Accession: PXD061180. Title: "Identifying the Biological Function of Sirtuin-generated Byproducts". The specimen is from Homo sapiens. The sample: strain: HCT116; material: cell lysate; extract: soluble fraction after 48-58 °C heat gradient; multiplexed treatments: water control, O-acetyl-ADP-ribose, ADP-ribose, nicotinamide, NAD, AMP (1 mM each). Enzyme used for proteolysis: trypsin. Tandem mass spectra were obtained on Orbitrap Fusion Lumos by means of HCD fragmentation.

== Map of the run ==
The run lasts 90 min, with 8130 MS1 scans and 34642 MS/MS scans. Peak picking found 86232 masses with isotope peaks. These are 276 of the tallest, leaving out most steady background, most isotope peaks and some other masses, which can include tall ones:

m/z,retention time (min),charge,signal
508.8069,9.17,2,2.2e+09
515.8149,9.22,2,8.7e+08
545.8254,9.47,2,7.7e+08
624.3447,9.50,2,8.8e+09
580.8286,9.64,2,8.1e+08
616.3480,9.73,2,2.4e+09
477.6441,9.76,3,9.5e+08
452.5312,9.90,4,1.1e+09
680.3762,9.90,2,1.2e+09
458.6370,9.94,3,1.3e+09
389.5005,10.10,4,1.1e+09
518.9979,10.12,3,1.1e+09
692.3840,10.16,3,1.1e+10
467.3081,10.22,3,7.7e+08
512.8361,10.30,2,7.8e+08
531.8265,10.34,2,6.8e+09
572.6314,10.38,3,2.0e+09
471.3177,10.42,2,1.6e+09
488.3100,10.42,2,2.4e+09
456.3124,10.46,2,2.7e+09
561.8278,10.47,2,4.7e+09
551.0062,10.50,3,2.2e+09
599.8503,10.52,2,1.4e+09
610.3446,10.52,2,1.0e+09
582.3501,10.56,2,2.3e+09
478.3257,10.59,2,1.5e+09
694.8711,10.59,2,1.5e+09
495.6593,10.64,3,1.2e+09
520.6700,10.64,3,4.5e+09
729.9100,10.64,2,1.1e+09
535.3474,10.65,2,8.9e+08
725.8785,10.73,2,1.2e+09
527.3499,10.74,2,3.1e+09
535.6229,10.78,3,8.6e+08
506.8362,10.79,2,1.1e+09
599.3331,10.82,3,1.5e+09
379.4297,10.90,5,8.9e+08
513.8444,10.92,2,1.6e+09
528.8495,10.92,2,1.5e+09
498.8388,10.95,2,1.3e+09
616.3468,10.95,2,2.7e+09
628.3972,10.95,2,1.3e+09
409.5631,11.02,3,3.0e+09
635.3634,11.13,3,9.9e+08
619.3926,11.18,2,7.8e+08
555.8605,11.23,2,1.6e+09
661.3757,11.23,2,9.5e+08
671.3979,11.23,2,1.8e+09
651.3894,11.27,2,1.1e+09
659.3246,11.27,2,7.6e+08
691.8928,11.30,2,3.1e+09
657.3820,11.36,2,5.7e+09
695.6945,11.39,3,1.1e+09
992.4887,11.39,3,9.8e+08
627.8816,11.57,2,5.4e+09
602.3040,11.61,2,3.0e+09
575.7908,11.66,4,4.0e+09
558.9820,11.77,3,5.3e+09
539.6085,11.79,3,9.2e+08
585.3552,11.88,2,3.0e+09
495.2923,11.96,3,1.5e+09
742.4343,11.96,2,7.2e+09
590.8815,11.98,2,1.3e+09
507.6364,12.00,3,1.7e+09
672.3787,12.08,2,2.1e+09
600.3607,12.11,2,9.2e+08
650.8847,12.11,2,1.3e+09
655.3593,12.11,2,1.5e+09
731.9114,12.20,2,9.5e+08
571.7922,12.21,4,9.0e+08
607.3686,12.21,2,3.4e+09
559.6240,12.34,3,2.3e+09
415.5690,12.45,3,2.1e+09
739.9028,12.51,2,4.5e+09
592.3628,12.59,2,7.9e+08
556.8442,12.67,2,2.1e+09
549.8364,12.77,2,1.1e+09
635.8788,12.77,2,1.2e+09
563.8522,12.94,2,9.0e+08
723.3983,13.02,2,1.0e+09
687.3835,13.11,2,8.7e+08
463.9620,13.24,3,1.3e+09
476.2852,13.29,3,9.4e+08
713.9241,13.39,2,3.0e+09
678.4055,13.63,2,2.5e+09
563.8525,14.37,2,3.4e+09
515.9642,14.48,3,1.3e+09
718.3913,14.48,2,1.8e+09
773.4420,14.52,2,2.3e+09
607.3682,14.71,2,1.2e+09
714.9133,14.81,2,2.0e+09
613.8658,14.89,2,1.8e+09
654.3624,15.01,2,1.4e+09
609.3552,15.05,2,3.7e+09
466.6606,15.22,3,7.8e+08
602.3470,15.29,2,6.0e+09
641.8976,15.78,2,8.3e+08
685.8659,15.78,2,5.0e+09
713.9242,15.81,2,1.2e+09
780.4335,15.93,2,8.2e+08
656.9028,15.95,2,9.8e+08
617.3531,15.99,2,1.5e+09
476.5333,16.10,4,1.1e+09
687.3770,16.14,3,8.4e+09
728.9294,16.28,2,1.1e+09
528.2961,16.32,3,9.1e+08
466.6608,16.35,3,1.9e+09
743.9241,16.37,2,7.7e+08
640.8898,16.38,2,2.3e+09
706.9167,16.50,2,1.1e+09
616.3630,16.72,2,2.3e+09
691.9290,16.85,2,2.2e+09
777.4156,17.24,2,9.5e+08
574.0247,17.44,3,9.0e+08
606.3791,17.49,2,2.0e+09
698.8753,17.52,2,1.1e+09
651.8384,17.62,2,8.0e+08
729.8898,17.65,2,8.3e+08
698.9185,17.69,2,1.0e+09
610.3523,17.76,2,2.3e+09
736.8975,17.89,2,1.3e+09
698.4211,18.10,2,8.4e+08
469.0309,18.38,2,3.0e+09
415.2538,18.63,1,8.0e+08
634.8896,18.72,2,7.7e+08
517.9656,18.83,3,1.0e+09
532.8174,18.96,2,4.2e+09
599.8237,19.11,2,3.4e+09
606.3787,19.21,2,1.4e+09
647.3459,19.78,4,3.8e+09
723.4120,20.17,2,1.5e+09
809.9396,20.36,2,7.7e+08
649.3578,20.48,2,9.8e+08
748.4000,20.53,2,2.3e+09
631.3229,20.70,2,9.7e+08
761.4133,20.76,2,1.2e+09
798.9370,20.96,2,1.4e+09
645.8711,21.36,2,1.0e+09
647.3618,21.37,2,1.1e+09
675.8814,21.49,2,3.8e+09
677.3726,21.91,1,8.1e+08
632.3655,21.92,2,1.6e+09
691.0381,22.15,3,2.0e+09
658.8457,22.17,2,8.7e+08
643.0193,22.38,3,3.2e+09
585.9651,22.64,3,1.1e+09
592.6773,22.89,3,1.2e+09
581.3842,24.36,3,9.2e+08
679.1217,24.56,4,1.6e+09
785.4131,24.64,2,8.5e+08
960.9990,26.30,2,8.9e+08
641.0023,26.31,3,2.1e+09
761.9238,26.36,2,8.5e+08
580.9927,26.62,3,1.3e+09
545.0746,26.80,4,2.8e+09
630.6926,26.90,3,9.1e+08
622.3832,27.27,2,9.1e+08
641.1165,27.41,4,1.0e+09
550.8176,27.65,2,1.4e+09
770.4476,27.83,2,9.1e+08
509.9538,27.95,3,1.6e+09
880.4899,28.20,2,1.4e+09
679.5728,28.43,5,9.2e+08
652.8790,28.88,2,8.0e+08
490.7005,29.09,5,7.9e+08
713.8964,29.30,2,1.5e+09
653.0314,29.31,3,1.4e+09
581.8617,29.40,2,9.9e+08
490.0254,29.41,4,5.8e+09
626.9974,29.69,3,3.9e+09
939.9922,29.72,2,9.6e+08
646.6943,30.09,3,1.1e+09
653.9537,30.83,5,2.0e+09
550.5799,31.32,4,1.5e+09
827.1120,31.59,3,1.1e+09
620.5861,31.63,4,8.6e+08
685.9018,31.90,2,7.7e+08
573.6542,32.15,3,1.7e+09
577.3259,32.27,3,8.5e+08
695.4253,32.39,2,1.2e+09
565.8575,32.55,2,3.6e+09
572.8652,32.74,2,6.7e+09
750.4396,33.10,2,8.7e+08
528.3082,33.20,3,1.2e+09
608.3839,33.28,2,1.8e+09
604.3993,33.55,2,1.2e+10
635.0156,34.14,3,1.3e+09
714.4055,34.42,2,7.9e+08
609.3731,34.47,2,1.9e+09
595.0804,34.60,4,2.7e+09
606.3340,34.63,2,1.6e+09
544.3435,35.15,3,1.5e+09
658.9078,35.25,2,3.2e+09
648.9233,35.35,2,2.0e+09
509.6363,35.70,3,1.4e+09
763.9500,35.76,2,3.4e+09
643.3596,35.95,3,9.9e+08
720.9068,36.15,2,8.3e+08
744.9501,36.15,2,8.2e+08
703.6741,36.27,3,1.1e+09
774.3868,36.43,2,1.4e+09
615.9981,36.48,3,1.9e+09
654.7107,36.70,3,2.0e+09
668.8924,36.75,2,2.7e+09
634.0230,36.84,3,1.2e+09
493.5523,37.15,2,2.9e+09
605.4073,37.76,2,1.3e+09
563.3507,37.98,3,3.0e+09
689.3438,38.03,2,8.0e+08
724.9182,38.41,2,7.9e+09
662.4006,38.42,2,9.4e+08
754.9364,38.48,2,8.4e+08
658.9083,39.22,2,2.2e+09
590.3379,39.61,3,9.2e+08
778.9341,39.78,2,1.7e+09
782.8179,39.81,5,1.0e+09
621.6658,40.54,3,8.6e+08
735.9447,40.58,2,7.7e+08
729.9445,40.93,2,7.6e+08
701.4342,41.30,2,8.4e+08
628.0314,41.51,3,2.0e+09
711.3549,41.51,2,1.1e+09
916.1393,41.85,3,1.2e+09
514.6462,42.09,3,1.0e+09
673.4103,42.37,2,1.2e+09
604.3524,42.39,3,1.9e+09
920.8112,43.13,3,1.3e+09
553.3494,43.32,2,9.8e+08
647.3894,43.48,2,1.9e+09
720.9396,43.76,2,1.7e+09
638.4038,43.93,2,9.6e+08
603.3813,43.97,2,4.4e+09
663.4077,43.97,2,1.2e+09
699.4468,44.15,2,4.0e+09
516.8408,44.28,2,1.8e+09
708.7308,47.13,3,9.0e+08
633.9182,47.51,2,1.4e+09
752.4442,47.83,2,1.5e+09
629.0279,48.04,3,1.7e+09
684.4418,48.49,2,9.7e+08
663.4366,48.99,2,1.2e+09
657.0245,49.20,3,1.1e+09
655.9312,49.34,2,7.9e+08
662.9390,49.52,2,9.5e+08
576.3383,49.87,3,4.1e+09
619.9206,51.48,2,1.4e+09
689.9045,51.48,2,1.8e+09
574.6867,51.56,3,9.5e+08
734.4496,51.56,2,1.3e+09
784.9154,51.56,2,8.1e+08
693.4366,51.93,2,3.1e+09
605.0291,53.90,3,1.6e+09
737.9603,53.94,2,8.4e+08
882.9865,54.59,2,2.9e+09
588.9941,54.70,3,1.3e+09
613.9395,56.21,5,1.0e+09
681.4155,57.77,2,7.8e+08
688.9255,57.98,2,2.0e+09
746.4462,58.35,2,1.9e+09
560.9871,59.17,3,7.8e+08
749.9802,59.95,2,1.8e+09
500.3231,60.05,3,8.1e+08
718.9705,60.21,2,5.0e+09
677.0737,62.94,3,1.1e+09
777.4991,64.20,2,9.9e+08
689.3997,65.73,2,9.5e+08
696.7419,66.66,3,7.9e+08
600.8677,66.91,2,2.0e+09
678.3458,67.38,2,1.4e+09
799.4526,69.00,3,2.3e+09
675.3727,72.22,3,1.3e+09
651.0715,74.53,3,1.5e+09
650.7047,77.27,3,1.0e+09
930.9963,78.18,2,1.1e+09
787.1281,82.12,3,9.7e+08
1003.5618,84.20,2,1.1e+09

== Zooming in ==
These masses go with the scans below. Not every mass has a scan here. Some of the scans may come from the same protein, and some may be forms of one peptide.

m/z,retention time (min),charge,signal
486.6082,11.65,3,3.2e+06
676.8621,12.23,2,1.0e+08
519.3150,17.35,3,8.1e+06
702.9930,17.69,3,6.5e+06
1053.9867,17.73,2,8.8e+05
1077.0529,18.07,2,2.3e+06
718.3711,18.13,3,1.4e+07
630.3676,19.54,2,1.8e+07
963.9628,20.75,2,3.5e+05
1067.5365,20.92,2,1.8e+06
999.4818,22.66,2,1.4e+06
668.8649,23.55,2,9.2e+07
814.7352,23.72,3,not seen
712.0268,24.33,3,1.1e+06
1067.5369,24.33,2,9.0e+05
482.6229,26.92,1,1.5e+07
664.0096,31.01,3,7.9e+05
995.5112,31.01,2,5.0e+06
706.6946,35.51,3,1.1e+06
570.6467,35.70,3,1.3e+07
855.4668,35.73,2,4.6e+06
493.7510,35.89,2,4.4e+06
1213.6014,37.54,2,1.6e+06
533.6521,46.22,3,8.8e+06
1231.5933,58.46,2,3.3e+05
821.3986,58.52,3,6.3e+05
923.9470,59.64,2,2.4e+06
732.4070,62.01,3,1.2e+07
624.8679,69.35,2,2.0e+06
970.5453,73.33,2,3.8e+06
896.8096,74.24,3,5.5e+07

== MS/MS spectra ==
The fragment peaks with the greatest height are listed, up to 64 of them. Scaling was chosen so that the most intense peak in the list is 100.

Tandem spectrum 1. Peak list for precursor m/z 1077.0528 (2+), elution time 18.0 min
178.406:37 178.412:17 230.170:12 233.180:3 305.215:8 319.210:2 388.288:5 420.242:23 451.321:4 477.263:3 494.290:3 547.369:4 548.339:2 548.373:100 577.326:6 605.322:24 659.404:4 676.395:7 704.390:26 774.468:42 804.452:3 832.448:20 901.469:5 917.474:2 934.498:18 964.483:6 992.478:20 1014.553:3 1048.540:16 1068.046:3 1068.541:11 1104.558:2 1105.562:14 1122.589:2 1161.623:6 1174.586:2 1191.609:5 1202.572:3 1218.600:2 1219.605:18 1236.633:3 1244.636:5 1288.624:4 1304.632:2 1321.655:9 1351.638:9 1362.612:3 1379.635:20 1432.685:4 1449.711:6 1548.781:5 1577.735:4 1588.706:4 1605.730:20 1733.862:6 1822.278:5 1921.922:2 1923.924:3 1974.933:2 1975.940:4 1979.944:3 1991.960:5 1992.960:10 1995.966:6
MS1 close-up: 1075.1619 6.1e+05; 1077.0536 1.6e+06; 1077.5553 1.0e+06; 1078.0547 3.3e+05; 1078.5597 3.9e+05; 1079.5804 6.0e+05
First choice: (tmtpro)-DGQVQC(cam)LNC(cam)PEPK(tmtpro) [confident, 99%]
Assignments: 451.32: y1 +K(tmtpro), 548.37: y2 +P, 774.47: y4 +PE, 934.50: y5 +C(cam), 1048.54: y6 +N, 1161.62: y7 +L, 1321.66: y8 +C(cam), 1449.71: y9 +Q, 1548.78: y10 +V, 1733.86: y12 +GQ, 420.24: b1 +(tmtpro)-D, 477.26: b2 +G, 605.32: b3 +Q, 704.39: b4 +V, 832.45: b5 +Q, 992.48: b6 +C(cam), 1105.56: b7 +L, 1219.61: b8 +N, 1379.64: b9 +C(cam), 1605.73: b11 +PE, 659.40: y3-18, 917.47: y5-17, 1304.63: y8-17, 1432.69: y9-17, 1202.57: b8-17, 1362.61: b9-17, 1588.71: b11-17, 577.33: a3, 676.40: a4, 804.45: a5, 964.48: a6, 1191.61: a8, 1351.64: a9, 1577.74: a11, 1068.05: parent-18^2, 1068.54: parent-17^2, 305.22: tag ion

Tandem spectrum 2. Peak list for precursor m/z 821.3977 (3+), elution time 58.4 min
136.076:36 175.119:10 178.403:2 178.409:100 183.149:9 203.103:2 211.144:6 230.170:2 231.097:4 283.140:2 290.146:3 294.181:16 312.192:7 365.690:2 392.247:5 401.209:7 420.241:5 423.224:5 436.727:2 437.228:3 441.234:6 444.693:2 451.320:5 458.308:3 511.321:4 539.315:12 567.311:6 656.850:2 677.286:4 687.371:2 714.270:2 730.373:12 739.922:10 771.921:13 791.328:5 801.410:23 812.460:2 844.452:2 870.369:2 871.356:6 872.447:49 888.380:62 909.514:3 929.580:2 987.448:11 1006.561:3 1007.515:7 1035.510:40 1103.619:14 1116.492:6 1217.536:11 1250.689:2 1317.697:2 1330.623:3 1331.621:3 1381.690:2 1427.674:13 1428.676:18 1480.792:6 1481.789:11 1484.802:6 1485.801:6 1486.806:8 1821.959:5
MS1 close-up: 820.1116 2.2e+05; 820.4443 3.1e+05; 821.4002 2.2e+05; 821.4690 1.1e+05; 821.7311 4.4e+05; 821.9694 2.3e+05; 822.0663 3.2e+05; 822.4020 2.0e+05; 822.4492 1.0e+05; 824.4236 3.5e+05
First choice: (tmtpro)-DFYAAYPLTEVPNGSNEDR [confident, 99%]
Assignments: 175.12: y1 +R, 290.15: y2 +D, 677.29: y6, 791.33: y7 +N, 888.38: y8 +P, 444.69: y8^2, 987.45: y9 +V, 1116.49: y10 +E, 1217.54: y11 +T, 1330.62: y12 +L, 1427.67: y13 +P, 420.24: b1 +(tmtpro)-D, 567.31: b2 +F, 730.37: b3 +Y, 801.41: b4 +A, 872.45: b5 +A, 1035.51: b6 +Y, 870.37: y8-18, 871.36: y8-17, 392.25: a1, 539.32: a2, 844.45: a5, 1007.52: a6, 183.15: internal-PL-28, 203.10: internal-TE-28, 211.14: internal-PL, 231.10: internal-TE, 294.18: internal-PLT-18, 312.19: internal-PLT, 441.23: internal-PLTE, 136.08: imm Y, 1331.62: y12 M+1, 1428.68: y13 M+1

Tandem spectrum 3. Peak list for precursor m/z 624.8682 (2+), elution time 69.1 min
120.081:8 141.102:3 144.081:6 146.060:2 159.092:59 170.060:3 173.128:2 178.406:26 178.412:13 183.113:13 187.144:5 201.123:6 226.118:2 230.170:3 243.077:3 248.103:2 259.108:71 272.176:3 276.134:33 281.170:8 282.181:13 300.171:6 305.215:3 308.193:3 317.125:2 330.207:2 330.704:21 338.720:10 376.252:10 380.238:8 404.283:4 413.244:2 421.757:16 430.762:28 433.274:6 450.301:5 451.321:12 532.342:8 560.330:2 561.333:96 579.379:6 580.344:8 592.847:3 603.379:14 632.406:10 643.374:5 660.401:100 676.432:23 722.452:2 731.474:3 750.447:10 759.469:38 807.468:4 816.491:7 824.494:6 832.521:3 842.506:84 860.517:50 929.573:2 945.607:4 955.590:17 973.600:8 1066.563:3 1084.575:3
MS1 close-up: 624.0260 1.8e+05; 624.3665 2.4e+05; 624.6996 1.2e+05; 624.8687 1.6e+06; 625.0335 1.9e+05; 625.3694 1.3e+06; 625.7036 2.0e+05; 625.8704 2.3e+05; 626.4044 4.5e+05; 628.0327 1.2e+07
First choice: (tmtpro)-AGQVVTIWA [confident, 99%]
Assignments: 276.13: y2 +WA, 376.25: b1 +(tmtpro)-A, 433.27: b2 +G, 561.33: b3 +Q, 660.40: b4 +V, 759.47: b5 +V, 860.52: b6 +T, 973.60: b7 +I, 643.37: b4-17, 842.51: b6-18, 955.59: b7-18, 632.41: a4, 731.47: a5, 832.52: a6, 945.61: a7, 173.13: internal-VT-28, 183.11: internal-VT-18, 201.12: internal-VT, 272.18: internal-IW-28, 300.17: internal-IW, 159.09: imm W, 305.22: tag ion

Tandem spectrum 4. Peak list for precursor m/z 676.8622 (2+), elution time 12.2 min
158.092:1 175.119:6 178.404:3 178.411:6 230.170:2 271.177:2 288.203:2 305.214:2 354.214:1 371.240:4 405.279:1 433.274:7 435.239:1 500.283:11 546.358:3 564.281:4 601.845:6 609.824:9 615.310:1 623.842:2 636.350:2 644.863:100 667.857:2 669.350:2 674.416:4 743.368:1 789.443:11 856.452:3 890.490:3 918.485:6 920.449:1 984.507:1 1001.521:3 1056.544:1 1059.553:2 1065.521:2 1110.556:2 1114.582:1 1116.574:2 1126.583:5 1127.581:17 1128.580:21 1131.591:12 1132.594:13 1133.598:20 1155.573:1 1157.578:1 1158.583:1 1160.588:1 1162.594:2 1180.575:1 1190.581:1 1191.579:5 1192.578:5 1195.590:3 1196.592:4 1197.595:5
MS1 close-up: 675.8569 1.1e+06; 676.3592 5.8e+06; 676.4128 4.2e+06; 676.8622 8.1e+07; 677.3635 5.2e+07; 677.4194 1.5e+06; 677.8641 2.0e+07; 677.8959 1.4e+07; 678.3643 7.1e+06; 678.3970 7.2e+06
First choice: (tmtpro)-QLQDEM(ox)LR [confident, 99%]
Assignments: 175.12: y1 +R, 288.20: y2 +L, 435.24: y3 +M(ox), 564.28: y4 +E, 920.45: y7 +LQD, 433.27: b1 +(tmtpro)-Q, 546.36: b2 +L, 674.42: b3 +Q, 789.44: b4 +D, 918.49: b5 +E, 1065.52: b6 +M(ox), 158.09: y1-17, 271.18: y2-17, 371.24: y3-64, 500.28: y4-64, 615.31: y5-64, 743.37: y6-64, 856.45: y7-64, 1001.52: b6-64, 1160.59: b7-18, 405.28: a1, 890.49: a5, 644.86: parent-64^2, 667.86: parent-18^2, 305.21: tag ion

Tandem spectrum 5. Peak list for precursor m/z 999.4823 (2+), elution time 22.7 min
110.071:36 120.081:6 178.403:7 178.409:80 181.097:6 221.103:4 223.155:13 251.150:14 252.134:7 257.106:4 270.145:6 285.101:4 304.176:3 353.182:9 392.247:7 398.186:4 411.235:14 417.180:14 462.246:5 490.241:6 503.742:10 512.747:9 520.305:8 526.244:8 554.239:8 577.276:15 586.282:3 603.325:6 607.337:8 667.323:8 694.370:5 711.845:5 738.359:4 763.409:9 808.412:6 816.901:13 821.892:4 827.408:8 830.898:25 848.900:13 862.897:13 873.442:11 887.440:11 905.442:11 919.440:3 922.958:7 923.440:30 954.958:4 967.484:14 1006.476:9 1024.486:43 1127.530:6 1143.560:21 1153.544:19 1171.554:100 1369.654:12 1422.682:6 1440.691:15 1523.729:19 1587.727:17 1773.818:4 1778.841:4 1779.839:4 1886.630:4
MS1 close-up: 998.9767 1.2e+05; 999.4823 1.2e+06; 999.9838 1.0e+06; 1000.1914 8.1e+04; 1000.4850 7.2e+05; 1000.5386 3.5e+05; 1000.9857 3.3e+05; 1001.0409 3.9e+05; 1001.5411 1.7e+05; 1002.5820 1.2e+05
First choice: (tmtpro)-SQSSNDTFPTAM(ox)HIAA [confident, 99%]
Assignments: 411.24: y4, 827.41: y8, 392.25: b1 +(tmtpro)-S, 520.31: b2 +Q, 607.34: b3 +S, 694.37: b4 +S, 808.41: b5 +N, 923.44: b6 +D, 1024.49: b7 +T, 1171.55: b8 +F, 1369.65: b10 +PT, 1440.69: b11 +A, 1587.73: b12 +M(ox), 862.90: b13^2 +H, 919.44: b14^2 +I, 954.96: b15^2 +A, 763.41: y8-64, 1006.48: b7-18, 1153.54: b8-18, 1422.68: b11-18, 1523.73: b12-64, 1143.56: a8, 967.48: parent-64^2, 223.16: internal-HI-28, 251.15: internal-HI, 252.13: internal-PTA-18, 257.11: internal-M(ox)H-28, 270.15: internal-PTA, 285.10: internal-M(ox)H, 398.19: internal-M(ox)HI, 417.18: internal-PTAM(ox), 554.24: internal-PTAM(ox)H, 667.32: internal-PTAM(ox)HI, 110.07: imm H, 120.08: imm F

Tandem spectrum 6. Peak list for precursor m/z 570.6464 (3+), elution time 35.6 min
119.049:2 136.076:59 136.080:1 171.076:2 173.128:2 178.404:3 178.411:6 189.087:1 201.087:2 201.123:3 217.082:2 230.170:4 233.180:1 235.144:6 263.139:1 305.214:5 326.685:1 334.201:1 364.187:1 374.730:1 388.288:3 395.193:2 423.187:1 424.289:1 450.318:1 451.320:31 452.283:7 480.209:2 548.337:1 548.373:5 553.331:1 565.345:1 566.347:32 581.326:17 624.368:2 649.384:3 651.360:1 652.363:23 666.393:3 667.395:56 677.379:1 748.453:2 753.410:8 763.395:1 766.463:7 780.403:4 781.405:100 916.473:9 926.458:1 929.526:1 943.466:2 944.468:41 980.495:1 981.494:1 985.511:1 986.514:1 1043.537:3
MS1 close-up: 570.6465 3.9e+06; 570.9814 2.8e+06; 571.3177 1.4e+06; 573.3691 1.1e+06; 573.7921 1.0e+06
First choice: (tmtpro)-FEAEYVTDK(tmtpro) [confident, 99%]
Assignments: 451.32: y1 +K(tmtpro), 566.35: y2 +D, 667.40: y3 +T, 334.20: y3^2, 766.46: y4 +V, 929.53: y5 +Y, 452.28: b1 +(tmtpro)-F, 581.33: b2 +E, 652.36: b3 +A, 781.41: b4 +E, 944.47: b5 +Y, 1043.54: b6 +V, 548.34: y2-18, 649.38: y3-18, 748.45: y4-18, 374.73: y4-18^2, 763.40: b4-18, 926.46: b5-18, 424.29: a1, 553.33: a2, 624.37: a3, 753.41: a4, 916.47: a5, 173.13: internal-VT-28, 189.09: internal-TD-28, 201.09: internal-EA, 201.12: internal-VT, 217.08: internal-TD, 235.14: internal-YV-28, 263.14: internal-YV, 364.19: internal-YVT, 136.08: imm Y, 305.21: tag ion

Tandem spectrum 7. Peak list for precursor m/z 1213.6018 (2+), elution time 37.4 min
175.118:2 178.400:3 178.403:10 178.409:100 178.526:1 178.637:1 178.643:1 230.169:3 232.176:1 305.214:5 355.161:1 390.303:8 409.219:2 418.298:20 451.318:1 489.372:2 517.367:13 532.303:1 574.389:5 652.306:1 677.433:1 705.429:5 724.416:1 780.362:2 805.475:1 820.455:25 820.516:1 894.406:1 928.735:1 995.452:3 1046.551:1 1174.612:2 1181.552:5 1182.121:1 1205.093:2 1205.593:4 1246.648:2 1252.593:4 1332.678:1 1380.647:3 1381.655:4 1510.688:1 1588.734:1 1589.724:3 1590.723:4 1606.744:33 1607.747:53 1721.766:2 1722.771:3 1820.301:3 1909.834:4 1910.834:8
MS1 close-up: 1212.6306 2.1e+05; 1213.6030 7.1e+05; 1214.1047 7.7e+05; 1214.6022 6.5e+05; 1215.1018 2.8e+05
First choice: (tmtpro)-LVGMDPEQASVTNQNEYAR [confident, 99%]
Assignments: 175.12: y1 +R, 409.22: y3 +YA, 652.31: y5 +NE, 780.36: y6 +Q, 894.41: y7 +N, 995.45: y8 +T, 1181.55: y10 +SV, 1252.59: y11 +A, 1380.65: y12 +Q, 1606.74: y14 +PE, 1721.77: y15 +D, 1909.83: y17 +GM, 418.30: b1 +(tmtpro)-L, 517.37: b2 +V, 574.39: b3 +G, 705.43: b4 +M, 820.46: b5 +D, 1046.55: b7 +PE, 1174.61: b8 +Q, 1332.68: b10 +AS, 1588.73: y14-18, 1589.72: y14-17, 390.30: a1, 489.37: a2, 677.43: a4, 1205.09: parent-17^2, 355.16: internal-PEQ, 305.21: tag ion, 1205.59: parent-17^2 M+1, 1381.66: y12 M+1, 1590.72: y14-17 M+1, 1607.75: y14 M+1, 1722.77: y15 M+1, 1910.83: y17 M+1

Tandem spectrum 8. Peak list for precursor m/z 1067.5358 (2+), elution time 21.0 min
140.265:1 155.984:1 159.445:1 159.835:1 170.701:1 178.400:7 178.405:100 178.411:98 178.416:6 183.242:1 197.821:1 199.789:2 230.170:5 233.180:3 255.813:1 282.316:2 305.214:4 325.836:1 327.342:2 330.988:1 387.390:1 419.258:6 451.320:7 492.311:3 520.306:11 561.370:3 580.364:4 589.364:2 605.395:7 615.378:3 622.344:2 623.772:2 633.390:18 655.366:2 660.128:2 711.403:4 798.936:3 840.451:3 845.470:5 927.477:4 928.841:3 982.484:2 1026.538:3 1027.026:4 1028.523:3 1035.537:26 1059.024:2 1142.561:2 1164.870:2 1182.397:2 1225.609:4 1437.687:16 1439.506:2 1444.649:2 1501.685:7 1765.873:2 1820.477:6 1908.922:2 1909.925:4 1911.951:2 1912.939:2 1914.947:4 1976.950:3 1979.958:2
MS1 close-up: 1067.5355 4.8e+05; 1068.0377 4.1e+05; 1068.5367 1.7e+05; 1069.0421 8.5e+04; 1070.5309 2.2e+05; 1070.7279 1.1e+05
First choice: (tmtpro)-NTLPDM(ox)NTSEMEK(tmtpro) [confident, 99%]
Assignments: 451.32: y1 +K(tmtpro), 580.36: y2 +E, 711.40: y3 +M, 840.45: y4 +E, 927.48: y5 +S, 1028.52: y6 +T, 1142.56: y7 +N, 1501.69: y10 +PDM(ox), 419.26: b1 +(tmtpro)-N, 520.31: b2 +T, 633.39: b3 +L, 845.47: b5 +PD, 1225.61: y8-64, 1437.69: y10-64, 615.38: b3-18, 492.31: a2, 605.40: a3, 1035.54: parent-64^2, 1059.02: parent-17^2, 305.21: tag ion

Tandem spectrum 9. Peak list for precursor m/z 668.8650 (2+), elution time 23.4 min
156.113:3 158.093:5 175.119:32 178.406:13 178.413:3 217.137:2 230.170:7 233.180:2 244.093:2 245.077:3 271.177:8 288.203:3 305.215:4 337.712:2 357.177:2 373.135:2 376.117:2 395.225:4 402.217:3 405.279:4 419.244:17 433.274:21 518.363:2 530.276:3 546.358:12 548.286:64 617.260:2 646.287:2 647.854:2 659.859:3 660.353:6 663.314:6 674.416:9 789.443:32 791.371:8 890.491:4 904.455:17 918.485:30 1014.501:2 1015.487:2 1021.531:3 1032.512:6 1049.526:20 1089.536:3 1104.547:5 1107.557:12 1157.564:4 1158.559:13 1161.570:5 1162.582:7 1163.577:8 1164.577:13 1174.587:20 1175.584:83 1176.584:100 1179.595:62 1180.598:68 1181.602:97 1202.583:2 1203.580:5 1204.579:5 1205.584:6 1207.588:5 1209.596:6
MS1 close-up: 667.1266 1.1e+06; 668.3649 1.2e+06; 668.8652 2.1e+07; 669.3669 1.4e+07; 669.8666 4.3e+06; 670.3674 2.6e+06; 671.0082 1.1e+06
Against scan 4, the neutral mass is about 15.99 Da lighter. Recurring here: that scan's b1, b2, b3, b4, b5, y1 and y2. Moved by the same mass: that scan's b6 to 1049.53, y3 to 419.24, y4 to 548.29, y7 to 904.46.
First choice: (tmtpro)-QLQDEMLR [confident, 99%]
Assignments: 175.12: y1 +R, 288.20: y2 +L, 419.24: y3 +M, 548.29: y4 +E, 663.31: y5 +D, 791.37: y6 +Q, 904.46: y7 +L, 433.27: b1 +(tmtpro)-Q, 546.36: b2 +L, 674.42: b3 +Q, 789.44: b4 +D, 918.49: b5 +E, 1049.53: b6 +M, 158.09: y1-17, 271.18: y2-17, 402.22: y3-17, 530.28: y4-18, 646.29: y5-17, 405.28: a1, 518.36: a2, 890.49: a5, 1021.53: a6, 659.86: parent-18^2, 660.35: parent-17^2, 357.18: internal-LQD, 373.14: internal-QDE, 376.12: internal-DEM, 305.22: tag ion

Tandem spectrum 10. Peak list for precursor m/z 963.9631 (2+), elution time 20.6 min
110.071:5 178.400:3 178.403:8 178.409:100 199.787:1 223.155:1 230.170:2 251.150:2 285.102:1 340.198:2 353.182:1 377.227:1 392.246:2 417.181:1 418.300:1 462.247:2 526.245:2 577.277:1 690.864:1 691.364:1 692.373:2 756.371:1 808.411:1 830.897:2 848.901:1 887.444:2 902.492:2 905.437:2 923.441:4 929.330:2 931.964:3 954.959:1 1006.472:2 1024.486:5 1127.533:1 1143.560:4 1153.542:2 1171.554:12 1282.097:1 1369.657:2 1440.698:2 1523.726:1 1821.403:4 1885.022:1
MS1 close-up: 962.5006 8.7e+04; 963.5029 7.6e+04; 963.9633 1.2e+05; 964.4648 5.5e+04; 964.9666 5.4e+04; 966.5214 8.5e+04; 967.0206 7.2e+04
Against scan 5, this peptide measures about 71.04 Da lighter. The peaks in common include that scan's b1, b5, b6, b7, b8, b10 and b11. Shifted by that mass: that scan's y4 to 340.20 (y3 here), y8 to 756.37 (y7 here).
First choice: (tmtpro)-SQSSNDTFPTAM(ox)HIA [confident, 99%]
Assignments: 340.20: y3 +HIA, 756.37: y7, 392.25: b1 +(tmtpro)-S, 808.41: b5, 923.44: b6 +D, 1024.49: b7 +T, 1171.55: b8 +F, 1369.66: b10 +PT, 1440.70: b11 +A, 692.37: y7-64, 1006.47: b7-18, 1153.54: b8-18, 1523.73: b12-64, 1143.56: a8, 931.96: parent-64^2, 954.96: parent-18^2, 417.18: internal-PTAM(ox), 110.07: imm H

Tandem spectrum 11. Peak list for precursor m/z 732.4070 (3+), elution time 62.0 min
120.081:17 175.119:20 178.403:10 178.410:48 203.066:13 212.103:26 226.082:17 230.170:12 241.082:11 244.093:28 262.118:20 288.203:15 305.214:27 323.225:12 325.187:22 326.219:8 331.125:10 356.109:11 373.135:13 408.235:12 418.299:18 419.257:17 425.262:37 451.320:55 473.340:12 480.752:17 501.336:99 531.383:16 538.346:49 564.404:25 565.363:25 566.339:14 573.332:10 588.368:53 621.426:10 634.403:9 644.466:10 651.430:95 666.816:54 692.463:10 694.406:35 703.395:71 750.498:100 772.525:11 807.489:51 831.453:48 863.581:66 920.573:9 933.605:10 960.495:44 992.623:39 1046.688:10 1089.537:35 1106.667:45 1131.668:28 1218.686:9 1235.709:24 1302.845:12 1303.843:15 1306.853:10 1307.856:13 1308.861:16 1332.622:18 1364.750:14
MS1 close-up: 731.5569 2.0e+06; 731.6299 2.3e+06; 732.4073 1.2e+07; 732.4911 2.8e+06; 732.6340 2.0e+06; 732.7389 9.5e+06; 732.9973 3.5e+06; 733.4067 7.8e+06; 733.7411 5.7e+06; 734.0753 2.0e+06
First choice: (tmtpro)-PVSDQEENELVILHLR [confident, 99%]
Assignments: 175.12: y1 +R, 288.20: y2 +L, 425.26: y3 +H, 538.35: y4 +L, 651.43: y5 +I, 326.22: y5^2, 750.50: y6 +V, 863.58: y7 +L, 992.62: y8 +E, 1106.67: y9 +N, 1235.71: y10 +E, 1364.75: y11 +E, 501.34: b2 +(tmtpro)-PV, 588.37: b3 +S, 703.40: b4 +D, 831.45: b5 +Q, 960.50: b6 +E, 1089.54: b7 +E, 1332.62: b9 +NE, 408.24: y3-17, 634.40: y5-17, 1218.69: y10-17, 473.34: a2, 203.07: internal-SD, 244.09: internal-DQ, 331.13: internal-SDQ, 373.14: internal-DQE, 305.21: tag ion

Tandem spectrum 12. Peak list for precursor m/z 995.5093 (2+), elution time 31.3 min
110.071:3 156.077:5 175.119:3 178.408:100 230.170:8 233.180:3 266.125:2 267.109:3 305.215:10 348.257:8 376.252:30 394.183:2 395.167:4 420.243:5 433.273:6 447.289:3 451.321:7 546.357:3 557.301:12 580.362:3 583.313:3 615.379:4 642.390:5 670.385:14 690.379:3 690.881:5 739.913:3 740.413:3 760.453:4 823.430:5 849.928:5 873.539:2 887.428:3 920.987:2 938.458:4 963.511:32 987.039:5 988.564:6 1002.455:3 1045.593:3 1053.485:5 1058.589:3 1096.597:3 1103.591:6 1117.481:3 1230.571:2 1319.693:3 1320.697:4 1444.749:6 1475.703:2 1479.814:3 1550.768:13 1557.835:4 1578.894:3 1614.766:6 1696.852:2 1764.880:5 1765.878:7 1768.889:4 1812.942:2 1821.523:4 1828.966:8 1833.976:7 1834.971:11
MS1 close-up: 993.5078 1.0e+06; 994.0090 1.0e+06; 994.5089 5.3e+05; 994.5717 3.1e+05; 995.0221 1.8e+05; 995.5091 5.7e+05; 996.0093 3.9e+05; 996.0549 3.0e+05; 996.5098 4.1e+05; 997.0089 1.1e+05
First choice: (tmtpro)-APSSLIDDC(cam)M(ox)EK(tmtpro) [confident, 99%]
Assignments: 451.32: y1 +K(tmtpro), 580.36: y2 +E, 887.43: y4 +C(cam)M(ox), 1002.46: y5 +D, 1117.48: y6 +D, 1230.57: y7 +I, 1614.77: y11, 376.25: b1 +(tmtpro)-A, 760.45: b5, 873.54: b6 +I, 988.56: b7 +D, 1103.59: b8 +D, 823.43: y4-64, 938.46: y5-64, 1053.49: y6-64, 1550.77: y11-64, 1475.70: b11-64, 348.26: a1, 963.51: parent-64^2, 305.22: tag ion

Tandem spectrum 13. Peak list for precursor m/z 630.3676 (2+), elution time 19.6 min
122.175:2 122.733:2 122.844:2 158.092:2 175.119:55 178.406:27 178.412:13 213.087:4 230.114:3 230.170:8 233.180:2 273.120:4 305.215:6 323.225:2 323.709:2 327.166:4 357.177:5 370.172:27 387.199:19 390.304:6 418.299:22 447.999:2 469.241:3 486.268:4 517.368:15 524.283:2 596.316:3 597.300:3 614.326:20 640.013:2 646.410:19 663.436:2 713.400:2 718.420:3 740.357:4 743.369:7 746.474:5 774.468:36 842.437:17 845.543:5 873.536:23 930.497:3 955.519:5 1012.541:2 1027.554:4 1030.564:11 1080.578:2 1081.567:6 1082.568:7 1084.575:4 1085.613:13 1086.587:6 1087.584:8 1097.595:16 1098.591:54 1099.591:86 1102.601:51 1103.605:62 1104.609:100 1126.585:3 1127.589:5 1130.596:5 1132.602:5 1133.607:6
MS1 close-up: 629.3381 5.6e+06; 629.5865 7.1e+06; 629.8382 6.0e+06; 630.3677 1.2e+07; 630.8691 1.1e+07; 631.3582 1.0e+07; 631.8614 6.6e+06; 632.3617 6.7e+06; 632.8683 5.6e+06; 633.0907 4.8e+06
First choice: (tmtpro)-LVEQVPDR [confident, 99%]
Assignments: 175.12: y1 +R, 387.20: y3 +PD, 486.27: y4 +V, 614.33: y5 +Q, 743.37: y6 +E, 842.44: y7 +V, 418.30: b1 +(tmtpro)-L, 517.37: b2 +V, 646.41: b3 +E, 774.47: b4 +Q, 873.54: b5 +V, 1085.61: b7 +PD, 158.09: y1-17, 273.12: y2-17, 370.17: y3-17, 469.24: y4-17, 596.32: y5-18, 597.30: y5-17, 390.30: a1, 746.47: a4, 845.54: a5, 357.18: internal-VEQ, 305.22: tag ion

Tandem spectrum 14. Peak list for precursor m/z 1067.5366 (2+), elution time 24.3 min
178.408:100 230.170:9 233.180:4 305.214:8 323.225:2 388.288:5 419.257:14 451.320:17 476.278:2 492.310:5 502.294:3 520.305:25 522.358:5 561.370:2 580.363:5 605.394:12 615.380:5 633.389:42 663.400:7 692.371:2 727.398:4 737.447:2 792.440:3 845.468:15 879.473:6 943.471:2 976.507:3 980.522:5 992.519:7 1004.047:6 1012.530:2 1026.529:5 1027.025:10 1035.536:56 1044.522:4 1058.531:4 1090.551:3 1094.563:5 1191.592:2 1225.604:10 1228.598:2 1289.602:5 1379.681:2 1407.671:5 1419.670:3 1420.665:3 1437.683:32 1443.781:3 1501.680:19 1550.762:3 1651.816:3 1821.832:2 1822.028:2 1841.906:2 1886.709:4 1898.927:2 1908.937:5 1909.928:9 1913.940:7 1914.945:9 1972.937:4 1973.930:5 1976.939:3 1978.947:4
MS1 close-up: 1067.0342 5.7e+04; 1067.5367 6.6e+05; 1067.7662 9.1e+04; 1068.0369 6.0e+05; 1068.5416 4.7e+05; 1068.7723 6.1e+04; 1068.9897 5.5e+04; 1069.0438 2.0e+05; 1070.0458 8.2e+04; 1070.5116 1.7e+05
Same precursor as scan 8, but 3 min later. A modification may sit on another residue here, which would move the fragments between the two sites. Shared peaks include scan 8's b1, b2, b3, b5, y1, y2 and y10.
First choice: (tmtpro)-NTLPDMNTSEM(ox)EK(tmtpro) [confident, 99%]
Assignments: 451.32: y1 +K(tmtpro), 580.36: y2 +E, 727.40: y3 +M(ox), 943.47: y5 +SE, 1044.52: y6 +T, 1289.60: y8 +MN, 1501.68: y10 +PD, 419.26: b1 +(tmtpro)-N, 520.31: b2 +T, 633.39: b3 +L, 845.47: b5 +PD, 976.51: b6 +M, 1090.55: b7 +N, 1191.59: b8 +T, 1407.67: b10 +SE, 663.40: y3-64, 792.44: y4-64, 879.47: y5-64, 980.52: y6-64, 1094.56: y7-64, 1225.60: y8-64, 1437.68: y10-64, 1550.76: y11-64, 1651.82: y12-64, 502.29: b2-18, 615.38: b3-18, 492.31: a2, 605.39: a3, 1379.68: a10, 1035.54: parent-64^2, 1058.53: parent-18^2, 305.21: tag ion

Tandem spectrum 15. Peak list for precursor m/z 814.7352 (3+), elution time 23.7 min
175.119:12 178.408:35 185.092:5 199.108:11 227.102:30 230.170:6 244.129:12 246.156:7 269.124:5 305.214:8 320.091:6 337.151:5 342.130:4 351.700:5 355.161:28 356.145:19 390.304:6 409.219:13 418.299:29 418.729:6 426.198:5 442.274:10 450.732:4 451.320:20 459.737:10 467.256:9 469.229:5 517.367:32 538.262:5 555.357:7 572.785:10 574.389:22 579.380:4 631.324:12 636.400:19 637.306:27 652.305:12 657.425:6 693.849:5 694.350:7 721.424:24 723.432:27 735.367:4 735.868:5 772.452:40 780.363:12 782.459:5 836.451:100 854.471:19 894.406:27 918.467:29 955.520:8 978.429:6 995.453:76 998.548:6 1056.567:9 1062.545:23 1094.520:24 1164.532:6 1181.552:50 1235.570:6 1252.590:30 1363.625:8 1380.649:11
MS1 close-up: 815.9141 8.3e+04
Relative to scan 7, this peptide measures about 15.99 Da heavier. The peaks in common include scan 7's y3, y5, y6, y7, y8, y10, y11 and y12. Shifted by that mass: that scan's b4 to 721.42, b5 to 836.45, b7 to 1062.55.
First choice: (tmtpro)-LVGM(ox)DPEQASVTNQNEYAR [confident, 99%]
Assignments: 175.12: y1 +R, 246.16: y2 +A, 409.22: y3 +Y, 538.26: y4 +E, 652.31: y5 +N, 780.36: y6 +Q, 894.41: y7 +N, 995.45: y8 +T, 1094.52: y9 +V, 1181.55: y10 +S, 1252.59: y11 +A, 1380.65: y12 +Q, 418.30: b1 +(tmtpro)-L, 517.37: b2 +V, 574.39: b3 +G, 721.42: b4 +M(ox), 836.45: b5 +D, 1062.55: b7 +PE, 978.43: y8-17, 1164.53: y10-17, 1235.57: y11-17, 1363.63: y12-17, 657.43: b4-64, 772.45: b5-64, 998.55: b7-64, 390.30: a1, 199.11: internal-PE-28, 227.10: internal-PE, 320.09: internal-GM(ox)D, 337.15: internal-PEQ-18, 342.13: internal-DPE, 355.16: internal-PEQ, 426.20: internal-PEQA, 305.21: tag ion

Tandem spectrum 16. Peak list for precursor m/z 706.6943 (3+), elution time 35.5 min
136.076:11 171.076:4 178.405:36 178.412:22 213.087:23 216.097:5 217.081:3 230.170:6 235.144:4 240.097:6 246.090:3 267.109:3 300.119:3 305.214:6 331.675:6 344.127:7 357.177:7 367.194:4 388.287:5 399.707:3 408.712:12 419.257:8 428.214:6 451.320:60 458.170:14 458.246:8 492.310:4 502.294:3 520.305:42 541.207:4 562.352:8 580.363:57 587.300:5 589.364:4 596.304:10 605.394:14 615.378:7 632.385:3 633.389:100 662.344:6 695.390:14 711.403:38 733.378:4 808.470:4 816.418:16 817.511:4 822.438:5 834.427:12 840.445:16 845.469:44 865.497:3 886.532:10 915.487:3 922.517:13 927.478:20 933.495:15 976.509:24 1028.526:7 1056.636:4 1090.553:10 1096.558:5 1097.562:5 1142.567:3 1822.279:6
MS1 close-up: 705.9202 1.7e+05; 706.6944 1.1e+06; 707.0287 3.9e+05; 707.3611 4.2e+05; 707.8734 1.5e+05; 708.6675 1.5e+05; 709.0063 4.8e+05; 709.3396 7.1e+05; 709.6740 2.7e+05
Against scan 8, the neutral mass is about 16.00 Da lighter. Recurring here: scan 8's b5, y1, y2, y3, y4, y5, y6 and y7.
First choice: (tmtpro)-NTLPDMNTSEMEK(tmtpro) [confident, 99%]
Assignments: 451.32: y1 +K(tmtpro), 580.36: y2 +E, 711.40: y3 +M, 840.45: y4 +E, 927.48: y5 +S, 1028.53: y6 +T, 1142.57: y7 +N, 419.26: b1 +(tmtpro)-N, 520.31: b2 +T, 633.39: b3 +L, 845.47: b5 +PD, 976.51: b6 +M, 1090.55: b7 +N, 562.35: y2-18, 822.44: y4-18, 502.29: b2-18, 615.38: b3-18, 492.31: a2, 605.39: a3, 213.09: internal-PD, 216.10: internal-NT, 217.08: internal-SE, 246.09: internal-MN, 344.13: internal-PDM, 458.17: internal-PDMN, 305.21: tag ion
Likely also present: (tmtpro)-NQDATVYVGGLDEK(tmtpro) (3+), giving 662.34: b3, 695.39: y3, 733.38: b4, 808.47: y4, 834.43: b5, 865.50: y5, 922.52: y6, 933.50: b6, 1096.56: b7

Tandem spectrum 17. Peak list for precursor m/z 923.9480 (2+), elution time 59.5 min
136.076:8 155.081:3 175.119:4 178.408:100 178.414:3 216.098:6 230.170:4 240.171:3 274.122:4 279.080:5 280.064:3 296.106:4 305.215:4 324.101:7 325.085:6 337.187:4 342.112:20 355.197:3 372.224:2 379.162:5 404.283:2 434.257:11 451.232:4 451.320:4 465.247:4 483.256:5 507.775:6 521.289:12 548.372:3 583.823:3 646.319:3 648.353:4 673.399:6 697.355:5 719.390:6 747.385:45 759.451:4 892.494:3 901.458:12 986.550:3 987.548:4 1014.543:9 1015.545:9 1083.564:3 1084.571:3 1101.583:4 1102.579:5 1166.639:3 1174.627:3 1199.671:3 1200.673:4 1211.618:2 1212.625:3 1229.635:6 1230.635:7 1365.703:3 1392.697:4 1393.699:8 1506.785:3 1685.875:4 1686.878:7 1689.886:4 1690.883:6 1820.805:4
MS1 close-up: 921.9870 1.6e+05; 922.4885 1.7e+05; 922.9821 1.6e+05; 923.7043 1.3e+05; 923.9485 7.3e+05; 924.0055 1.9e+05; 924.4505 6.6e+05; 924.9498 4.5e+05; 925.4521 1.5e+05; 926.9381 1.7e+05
First choice: (tmtpro)-ESPEPGLSQYIC(cam)Y [confident, 99%]
Assignments: 342.11: y2 +C(cam)Y, 434.26: b1 +(tmtpro)-E, 521.29: b2 +S, 747.39: b4 +PE, 901.46: b6 +PG, 1014.54: b7 +L, 1101.58: b8 +S, 1229.64: b9 +Q, 1392.70: b10 +Y, 324.10: y2-18, 1083.56: b8-18, 1211.62: b9-18, 719.39: a4, 986.55: a7, 355.20: internal-PGLS, 379.16: internal-SQY, 483.26: internal-PGLSQ, 646.32: internal-PGLSQY, 136.08: imm Y, 305.22: tag ion, 987.55: a7 M+1, 1015.55: b7 M+1, 1084.57: b8-18 M+1, 1102.58: b8 M+1, 1212.63: b9-18 M+1, 1230.64: b9 M+1

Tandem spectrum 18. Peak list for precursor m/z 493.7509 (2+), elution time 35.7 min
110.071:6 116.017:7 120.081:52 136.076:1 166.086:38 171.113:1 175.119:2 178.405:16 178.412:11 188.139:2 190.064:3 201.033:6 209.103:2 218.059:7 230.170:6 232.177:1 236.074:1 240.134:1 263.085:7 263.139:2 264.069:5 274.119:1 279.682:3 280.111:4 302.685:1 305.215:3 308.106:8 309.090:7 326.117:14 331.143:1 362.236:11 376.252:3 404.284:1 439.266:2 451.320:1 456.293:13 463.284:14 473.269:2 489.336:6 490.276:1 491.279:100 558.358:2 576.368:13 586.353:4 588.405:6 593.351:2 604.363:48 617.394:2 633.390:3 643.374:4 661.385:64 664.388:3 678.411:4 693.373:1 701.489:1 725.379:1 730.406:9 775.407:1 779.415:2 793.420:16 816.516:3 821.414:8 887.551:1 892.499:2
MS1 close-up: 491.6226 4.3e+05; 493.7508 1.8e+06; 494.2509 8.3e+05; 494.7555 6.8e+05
First choice: none found

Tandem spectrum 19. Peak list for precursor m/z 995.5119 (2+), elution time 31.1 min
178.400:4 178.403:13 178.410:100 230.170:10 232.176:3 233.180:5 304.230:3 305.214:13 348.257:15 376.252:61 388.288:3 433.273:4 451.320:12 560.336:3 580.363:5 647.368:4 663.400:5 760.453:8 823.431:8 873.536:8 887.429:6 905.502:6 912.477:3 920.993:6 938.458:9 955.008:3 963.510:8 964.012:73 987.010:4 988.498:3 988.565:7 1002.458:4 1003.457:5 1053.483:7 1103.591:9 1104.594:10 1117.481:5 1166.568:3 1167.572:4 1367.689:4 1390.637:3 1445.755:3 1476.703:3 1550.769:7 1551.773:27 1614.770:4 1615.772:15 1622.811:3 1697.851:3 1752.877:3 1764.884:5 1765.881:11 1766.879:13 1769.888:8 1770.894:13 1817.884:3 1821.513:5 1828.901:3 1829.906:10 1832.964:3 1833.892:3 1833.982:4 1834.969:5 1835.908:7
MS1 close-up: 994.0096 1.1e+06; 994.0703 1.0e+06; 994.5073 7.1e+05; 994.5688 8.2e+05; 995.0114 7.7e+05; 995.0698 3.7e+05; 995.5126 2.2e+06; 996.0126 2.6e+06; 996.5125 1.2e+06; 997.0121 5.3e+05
Same precursor as scan 12 and at about the same time. Shared peaks include that scan's b7, b8, y1, y2, y4, y5, y6 and y11.
First choice: (tmtpro)-APSSLIDDC(cam)M(ox)EK(tmtpro) [confident, 99%]
Assignments: 451.32: y1 +K(tmtpro), 580.36: y2 +E, 887.43: y4 +C(cam)M(ox), 1002.46: y5 +D, 1117.48: y6 +D, 1614.77: y11, 376.25: b1 +(tmtpro)-A, 560.34: b3 +PS, 647.37: b4 +S, 760.45: b5 +L, 873.54: b6 +I, 988.57: b7 +D, 1103.59: b8 +D, 663.40: y3-64, 823.43: y4-64, 938.46: y5-64, 1053.48: y6-64, 1166.57: y7-64, 1550.77: y11-64, 348.26: a1, 963.51: parent-64^2, 305.21: tag ion, 1003.46: y5 M+1, 1104.59: b8 M+1

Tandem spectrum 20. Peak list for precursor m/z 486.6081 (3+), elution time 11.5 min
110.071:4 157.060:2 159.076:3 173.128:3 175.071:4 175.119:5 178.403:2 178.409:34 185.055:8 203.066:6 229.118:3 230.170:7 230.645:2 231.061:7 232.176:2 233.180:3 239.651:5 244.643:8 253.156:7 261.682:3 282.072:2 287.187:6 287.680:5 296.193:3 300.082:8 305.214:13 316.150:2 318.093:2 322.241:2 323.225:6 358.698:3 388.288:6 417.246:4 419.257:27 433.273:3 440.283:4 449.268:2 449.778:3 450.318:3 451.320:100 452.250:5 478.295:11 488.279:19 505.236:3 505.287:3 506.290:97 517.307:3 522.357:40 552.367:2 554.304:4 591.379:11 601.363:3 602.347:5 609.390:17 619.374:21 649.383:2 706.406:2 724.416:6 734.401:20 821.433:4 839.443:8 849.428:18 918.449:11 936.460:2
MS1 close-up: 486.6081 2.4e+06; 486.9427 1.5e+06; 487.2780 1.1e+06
First choice: (tmtpro)-NSLDDSAK(tmtpro) [confident, 99%]
Assignments: 451.32: y1 +K(tmtpro), 522.36: y2 +A, 261.68: y2^2, 609.39: y3 +S, 724.42: y4 +D, 839.44: y5 +D, 419.26: b1 +(tmtpro)-N, 506.29: b2 +S, 619.37: b3 +L, 734.40: b4 +D, 849.43: b5 +D, 936.46: b6 +S, 296.19: y3-18^2, 706.41: y4-18, 821.43: y5-18, 488.28: b2-18, 601.36: b3-18, 602.35: b3-17, 918.45: b6-18, 478.30: a2, 591.38: a3, 159.08: internal-SA, 175.07: internal-DS-28, 185.06: internal-DS-18, 203.07: internal-DS, 229.12: internal-LD, 231.06: internal-DD, 300.08: internal-DDS-18, 316.15: internal-SLD, 318.09: internal-DDS, 305.21: tag ion

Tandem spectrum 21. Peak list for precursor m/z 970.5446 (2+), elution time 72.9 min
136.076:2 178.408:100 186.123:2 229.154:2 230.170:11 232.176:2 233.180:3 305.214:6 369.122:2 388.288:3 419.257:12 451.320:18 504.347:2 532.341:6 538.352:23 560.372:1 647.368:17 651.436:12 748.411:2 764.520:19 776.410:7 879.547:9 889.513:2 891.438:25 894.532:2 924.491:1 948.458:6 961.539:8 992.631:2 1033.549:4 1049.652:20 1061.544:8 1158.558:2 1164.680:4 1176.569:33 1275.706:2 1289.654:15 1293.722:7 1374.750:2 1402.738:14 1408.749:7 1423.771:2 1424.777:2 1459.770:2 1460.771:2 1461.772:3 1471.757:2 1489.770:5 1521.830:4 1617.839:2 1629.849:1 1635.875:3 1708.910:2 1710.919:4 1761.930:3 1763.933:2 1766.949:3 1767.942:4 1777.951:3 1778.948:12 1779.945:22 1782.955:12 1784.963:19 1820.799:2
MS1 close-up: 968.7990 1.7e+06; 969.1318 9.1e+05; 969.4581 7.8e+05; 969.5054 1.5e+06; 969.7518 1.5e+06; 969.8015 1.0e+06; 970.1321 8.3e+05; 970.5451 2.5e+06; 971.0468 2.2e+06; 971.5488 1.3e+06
First choice: not identified

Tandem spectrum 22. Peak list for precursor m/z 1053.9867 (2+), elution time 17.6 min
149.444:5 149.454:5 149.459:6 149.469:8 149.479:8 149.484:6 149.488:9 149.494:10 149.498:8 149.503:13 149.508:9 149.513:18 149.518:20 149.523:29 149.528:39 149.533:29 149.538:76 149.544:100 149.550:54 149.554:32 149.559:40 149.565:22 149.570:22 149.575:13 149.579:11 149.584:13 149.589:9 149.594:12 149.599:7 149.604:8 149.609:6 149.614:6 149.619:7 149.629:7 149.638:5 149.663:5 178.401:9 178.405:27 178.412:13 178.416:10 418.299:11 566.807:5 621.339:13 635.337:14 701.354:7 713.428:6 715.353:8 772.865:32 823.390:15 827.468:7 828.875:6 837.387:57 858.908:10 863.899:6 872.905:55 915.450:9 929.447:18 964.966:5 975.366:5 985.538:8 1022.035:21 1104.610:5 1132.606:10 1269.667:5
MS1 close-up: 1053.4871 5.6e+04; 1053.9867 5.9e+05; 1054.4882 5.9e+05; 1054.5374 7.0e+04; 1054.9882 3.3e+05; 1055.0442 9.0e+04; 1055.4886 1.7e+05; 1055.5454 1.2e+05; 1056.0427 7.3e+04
First choice: (tmtpro)-IGTHNGTFHC(cam)DEALAC(cam) [confident, 99%]
Assignments: 975.37: y8, 418.30: b1 +(tmtpro)-I, 713.43: b4 +GTH, 827.47: b5 +N, 985.54: b7 +GT, 1132.61: b8 +F, 566.81: b8^2, 1269.67: b9 +H, 635.34: b9^2, 715.35: b10^2 +C(cam), 772.87: b11^2 +D, 837.39: b12^2 +E, 872.91: b13^2 +A, 929.45: b14^2 +L, 964.97: b15^2 +A, 828.88: b12-17^2, 863.90: b13-18^2, 1104.61: a8

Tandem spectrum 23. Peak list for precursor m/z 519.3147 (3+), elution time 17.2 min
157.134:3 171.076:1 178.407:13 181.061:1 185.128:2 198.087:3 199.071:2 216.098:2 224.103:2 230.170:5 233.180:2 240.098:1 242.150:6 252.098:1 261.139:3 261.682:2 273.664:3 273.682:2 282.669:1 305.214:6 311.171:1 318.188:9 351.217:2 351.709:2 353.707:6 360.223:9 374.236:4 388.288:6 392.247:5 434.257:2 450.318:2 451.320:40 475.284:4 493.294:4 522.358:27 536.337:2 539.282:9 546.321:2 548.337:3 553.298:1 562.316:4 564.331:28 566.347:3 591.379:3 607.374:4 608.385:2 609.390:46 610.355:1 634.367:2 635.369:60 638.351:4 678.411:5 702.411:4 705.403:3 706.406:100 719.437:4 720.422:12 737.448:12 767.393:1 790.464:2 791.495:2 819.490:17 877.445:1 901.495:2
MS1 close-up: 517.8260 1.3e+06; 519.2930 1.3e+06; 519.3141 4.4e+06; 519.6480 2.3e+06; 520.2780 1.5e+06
First choice: (tmtpro)-STAAALQSAK(tmtpro) [confident, 99%]
Assignments: 451.32: y1 +K(tmtpro), 522.36: y2 +A, 261.68: y2^2, 609.39: y3 +S, 737.45: y4 +Q, 392.25: b1 +(tmtpro)-S, 493.29: b2 +T, 564.33: b3 +A, 635.37: b4 +A, 706.41: b5 +A, 819.49: b6 +L, 591.38: y3-18, 719.44: y4-18, 720.42: y4-17, 360.22: y4-18^2, 475.28: b2-18, 546.32: b3-18, 536.34: a3, 607.37: a4, 678.41: a5, 791.50: a6, 157.13: internal-AL-28, 185.13: internal-AL, 198.09: internal-QS-18, 216.10: internal-QS, 242.15: internal-LQ, 305.21: tag ion

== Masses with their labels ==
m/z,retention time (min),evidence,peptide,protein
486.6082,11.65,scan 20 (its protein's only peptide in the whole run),(tmtpro)-NSLDDSAK(tmtpro),SPCS2 (rests on one peptide)
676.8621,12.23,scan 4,(tmtpro)-QLQDEM(ox)LR,LMNA
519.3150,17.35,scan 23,(tmtpro)-STAAALQSAK(tmtpro),TBC1D4
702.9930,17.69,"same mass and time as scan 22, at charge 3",(tmtpro)-IGTHNGTFHC(cam)DEALAC(cam),MYG1
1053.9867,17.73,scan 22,(tmtpro)-IGTHNGTFHC(cam)DEALAC(cam),MYG1
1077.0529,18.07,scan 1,(tmtpro)-DGQVQC(cam)LNC(cam)PEPK(tmtpro),RNF14
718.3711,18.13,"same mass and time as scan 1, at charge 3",(tmtpro)-DGQVQC(cam)LNC(cam)PEPK(tmtpro),RNF14
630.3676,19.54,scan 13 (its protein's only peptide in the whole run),(tmtpro)-LVEQVPDR,TELO2 (rests on one peptide)
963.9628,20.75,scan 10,(tmtpro)-SQSSNDTFPTAM(ox)HIA,FH
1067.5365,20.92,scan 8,(tmtpro)-NTLPDM(ox)NTSEMEK(tmtpro),TBC1D4
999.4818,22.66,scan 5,(tmtpro)-SQSSNDTFPTAM(ox)HIAA,FH
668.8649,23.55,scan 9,(tmtpro)-QLQDEMLR,LMNA
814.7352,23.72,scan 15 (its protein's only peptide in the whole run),(tmtpro)-LVGM(ox)DPEQASVTNQNEYAR,ZDHHC20 (rests on one peptide)
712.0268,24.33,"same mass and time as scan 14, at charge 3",(tmtpro)-NTLPDMNTSEM(ox)EK(tmtpro),TBC1D4
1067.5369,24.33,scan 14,(tmtpro)-NTLPDMNTSEM(ox)EK(tmtpro),TBC1D4
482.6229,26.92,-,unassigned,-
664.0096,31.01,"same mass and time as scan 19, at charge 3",(tmtpro)-APSSLIDDC(cam)M(ox)EK(tmtpro),TBC1D4
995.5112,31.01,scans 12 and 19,(tmtpro)-APSSLIDDC(cam)M(ox)EK(tmtpro),TBC1D4
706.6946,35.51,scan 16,(tmtpro)-NTLPDMNTSEMEK(tmtpro),TBC1D4
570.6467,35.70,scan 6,(tmtpro)-FEAEYVTDK(tmtpro),MOSPD2
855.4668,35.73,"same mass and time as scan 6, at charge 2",(tmtpro)-FEAEYVTDK(tmtpro),MOSPD2
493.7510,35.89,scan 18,unassigned,-
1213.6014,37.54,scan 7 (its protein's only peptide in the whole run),(tmtpro)-LVGMDPEQASVTNQNEYAR,ZDHHC20 (rests on one peptide)
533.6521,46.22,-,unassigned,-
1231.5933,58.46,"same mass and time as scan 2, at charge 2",(tmtpro)-DFYAAYPLTEVPNGSNEDR,PCGF2
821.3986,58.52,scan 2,(tmtpro)-DFYAAYPLTEVPNGSNEDR,PCGF2
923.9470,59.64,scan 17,(tmtpro)-ESPEPGLSQYIC(cam)Y,TBC1D4
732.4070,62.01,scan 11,(tmtpro)-PVSDQEENELVILHLR,TBC1D4
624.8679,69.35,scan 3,(tmtpro)-AGQVVTIWA,LMNA
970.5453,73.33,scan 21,unassigned,-
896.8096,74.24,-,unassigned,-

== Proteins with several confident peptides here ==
- Scans 3, 4 and 9: 2 peptides of Prelamin-A/C (LMNA, P02545). These scans cover residues 182-189 and 491-499 of its 664 residues.
- Scans 5 and 10: 2 peptides of Fumarate hydratase, mitochondrial (FH, P07954). These scans cover residues 184-199 of its 510 residues.
- Scans 8, 11, 12, 14, 16, 17, 19 and 23: 5 peptides of TBC1 domain family member 4 (TBC1D4, O60343). These scans cover residues 217-228, 404-416, 438-447, 504-519 and 1146-1158 of its 1298 residues.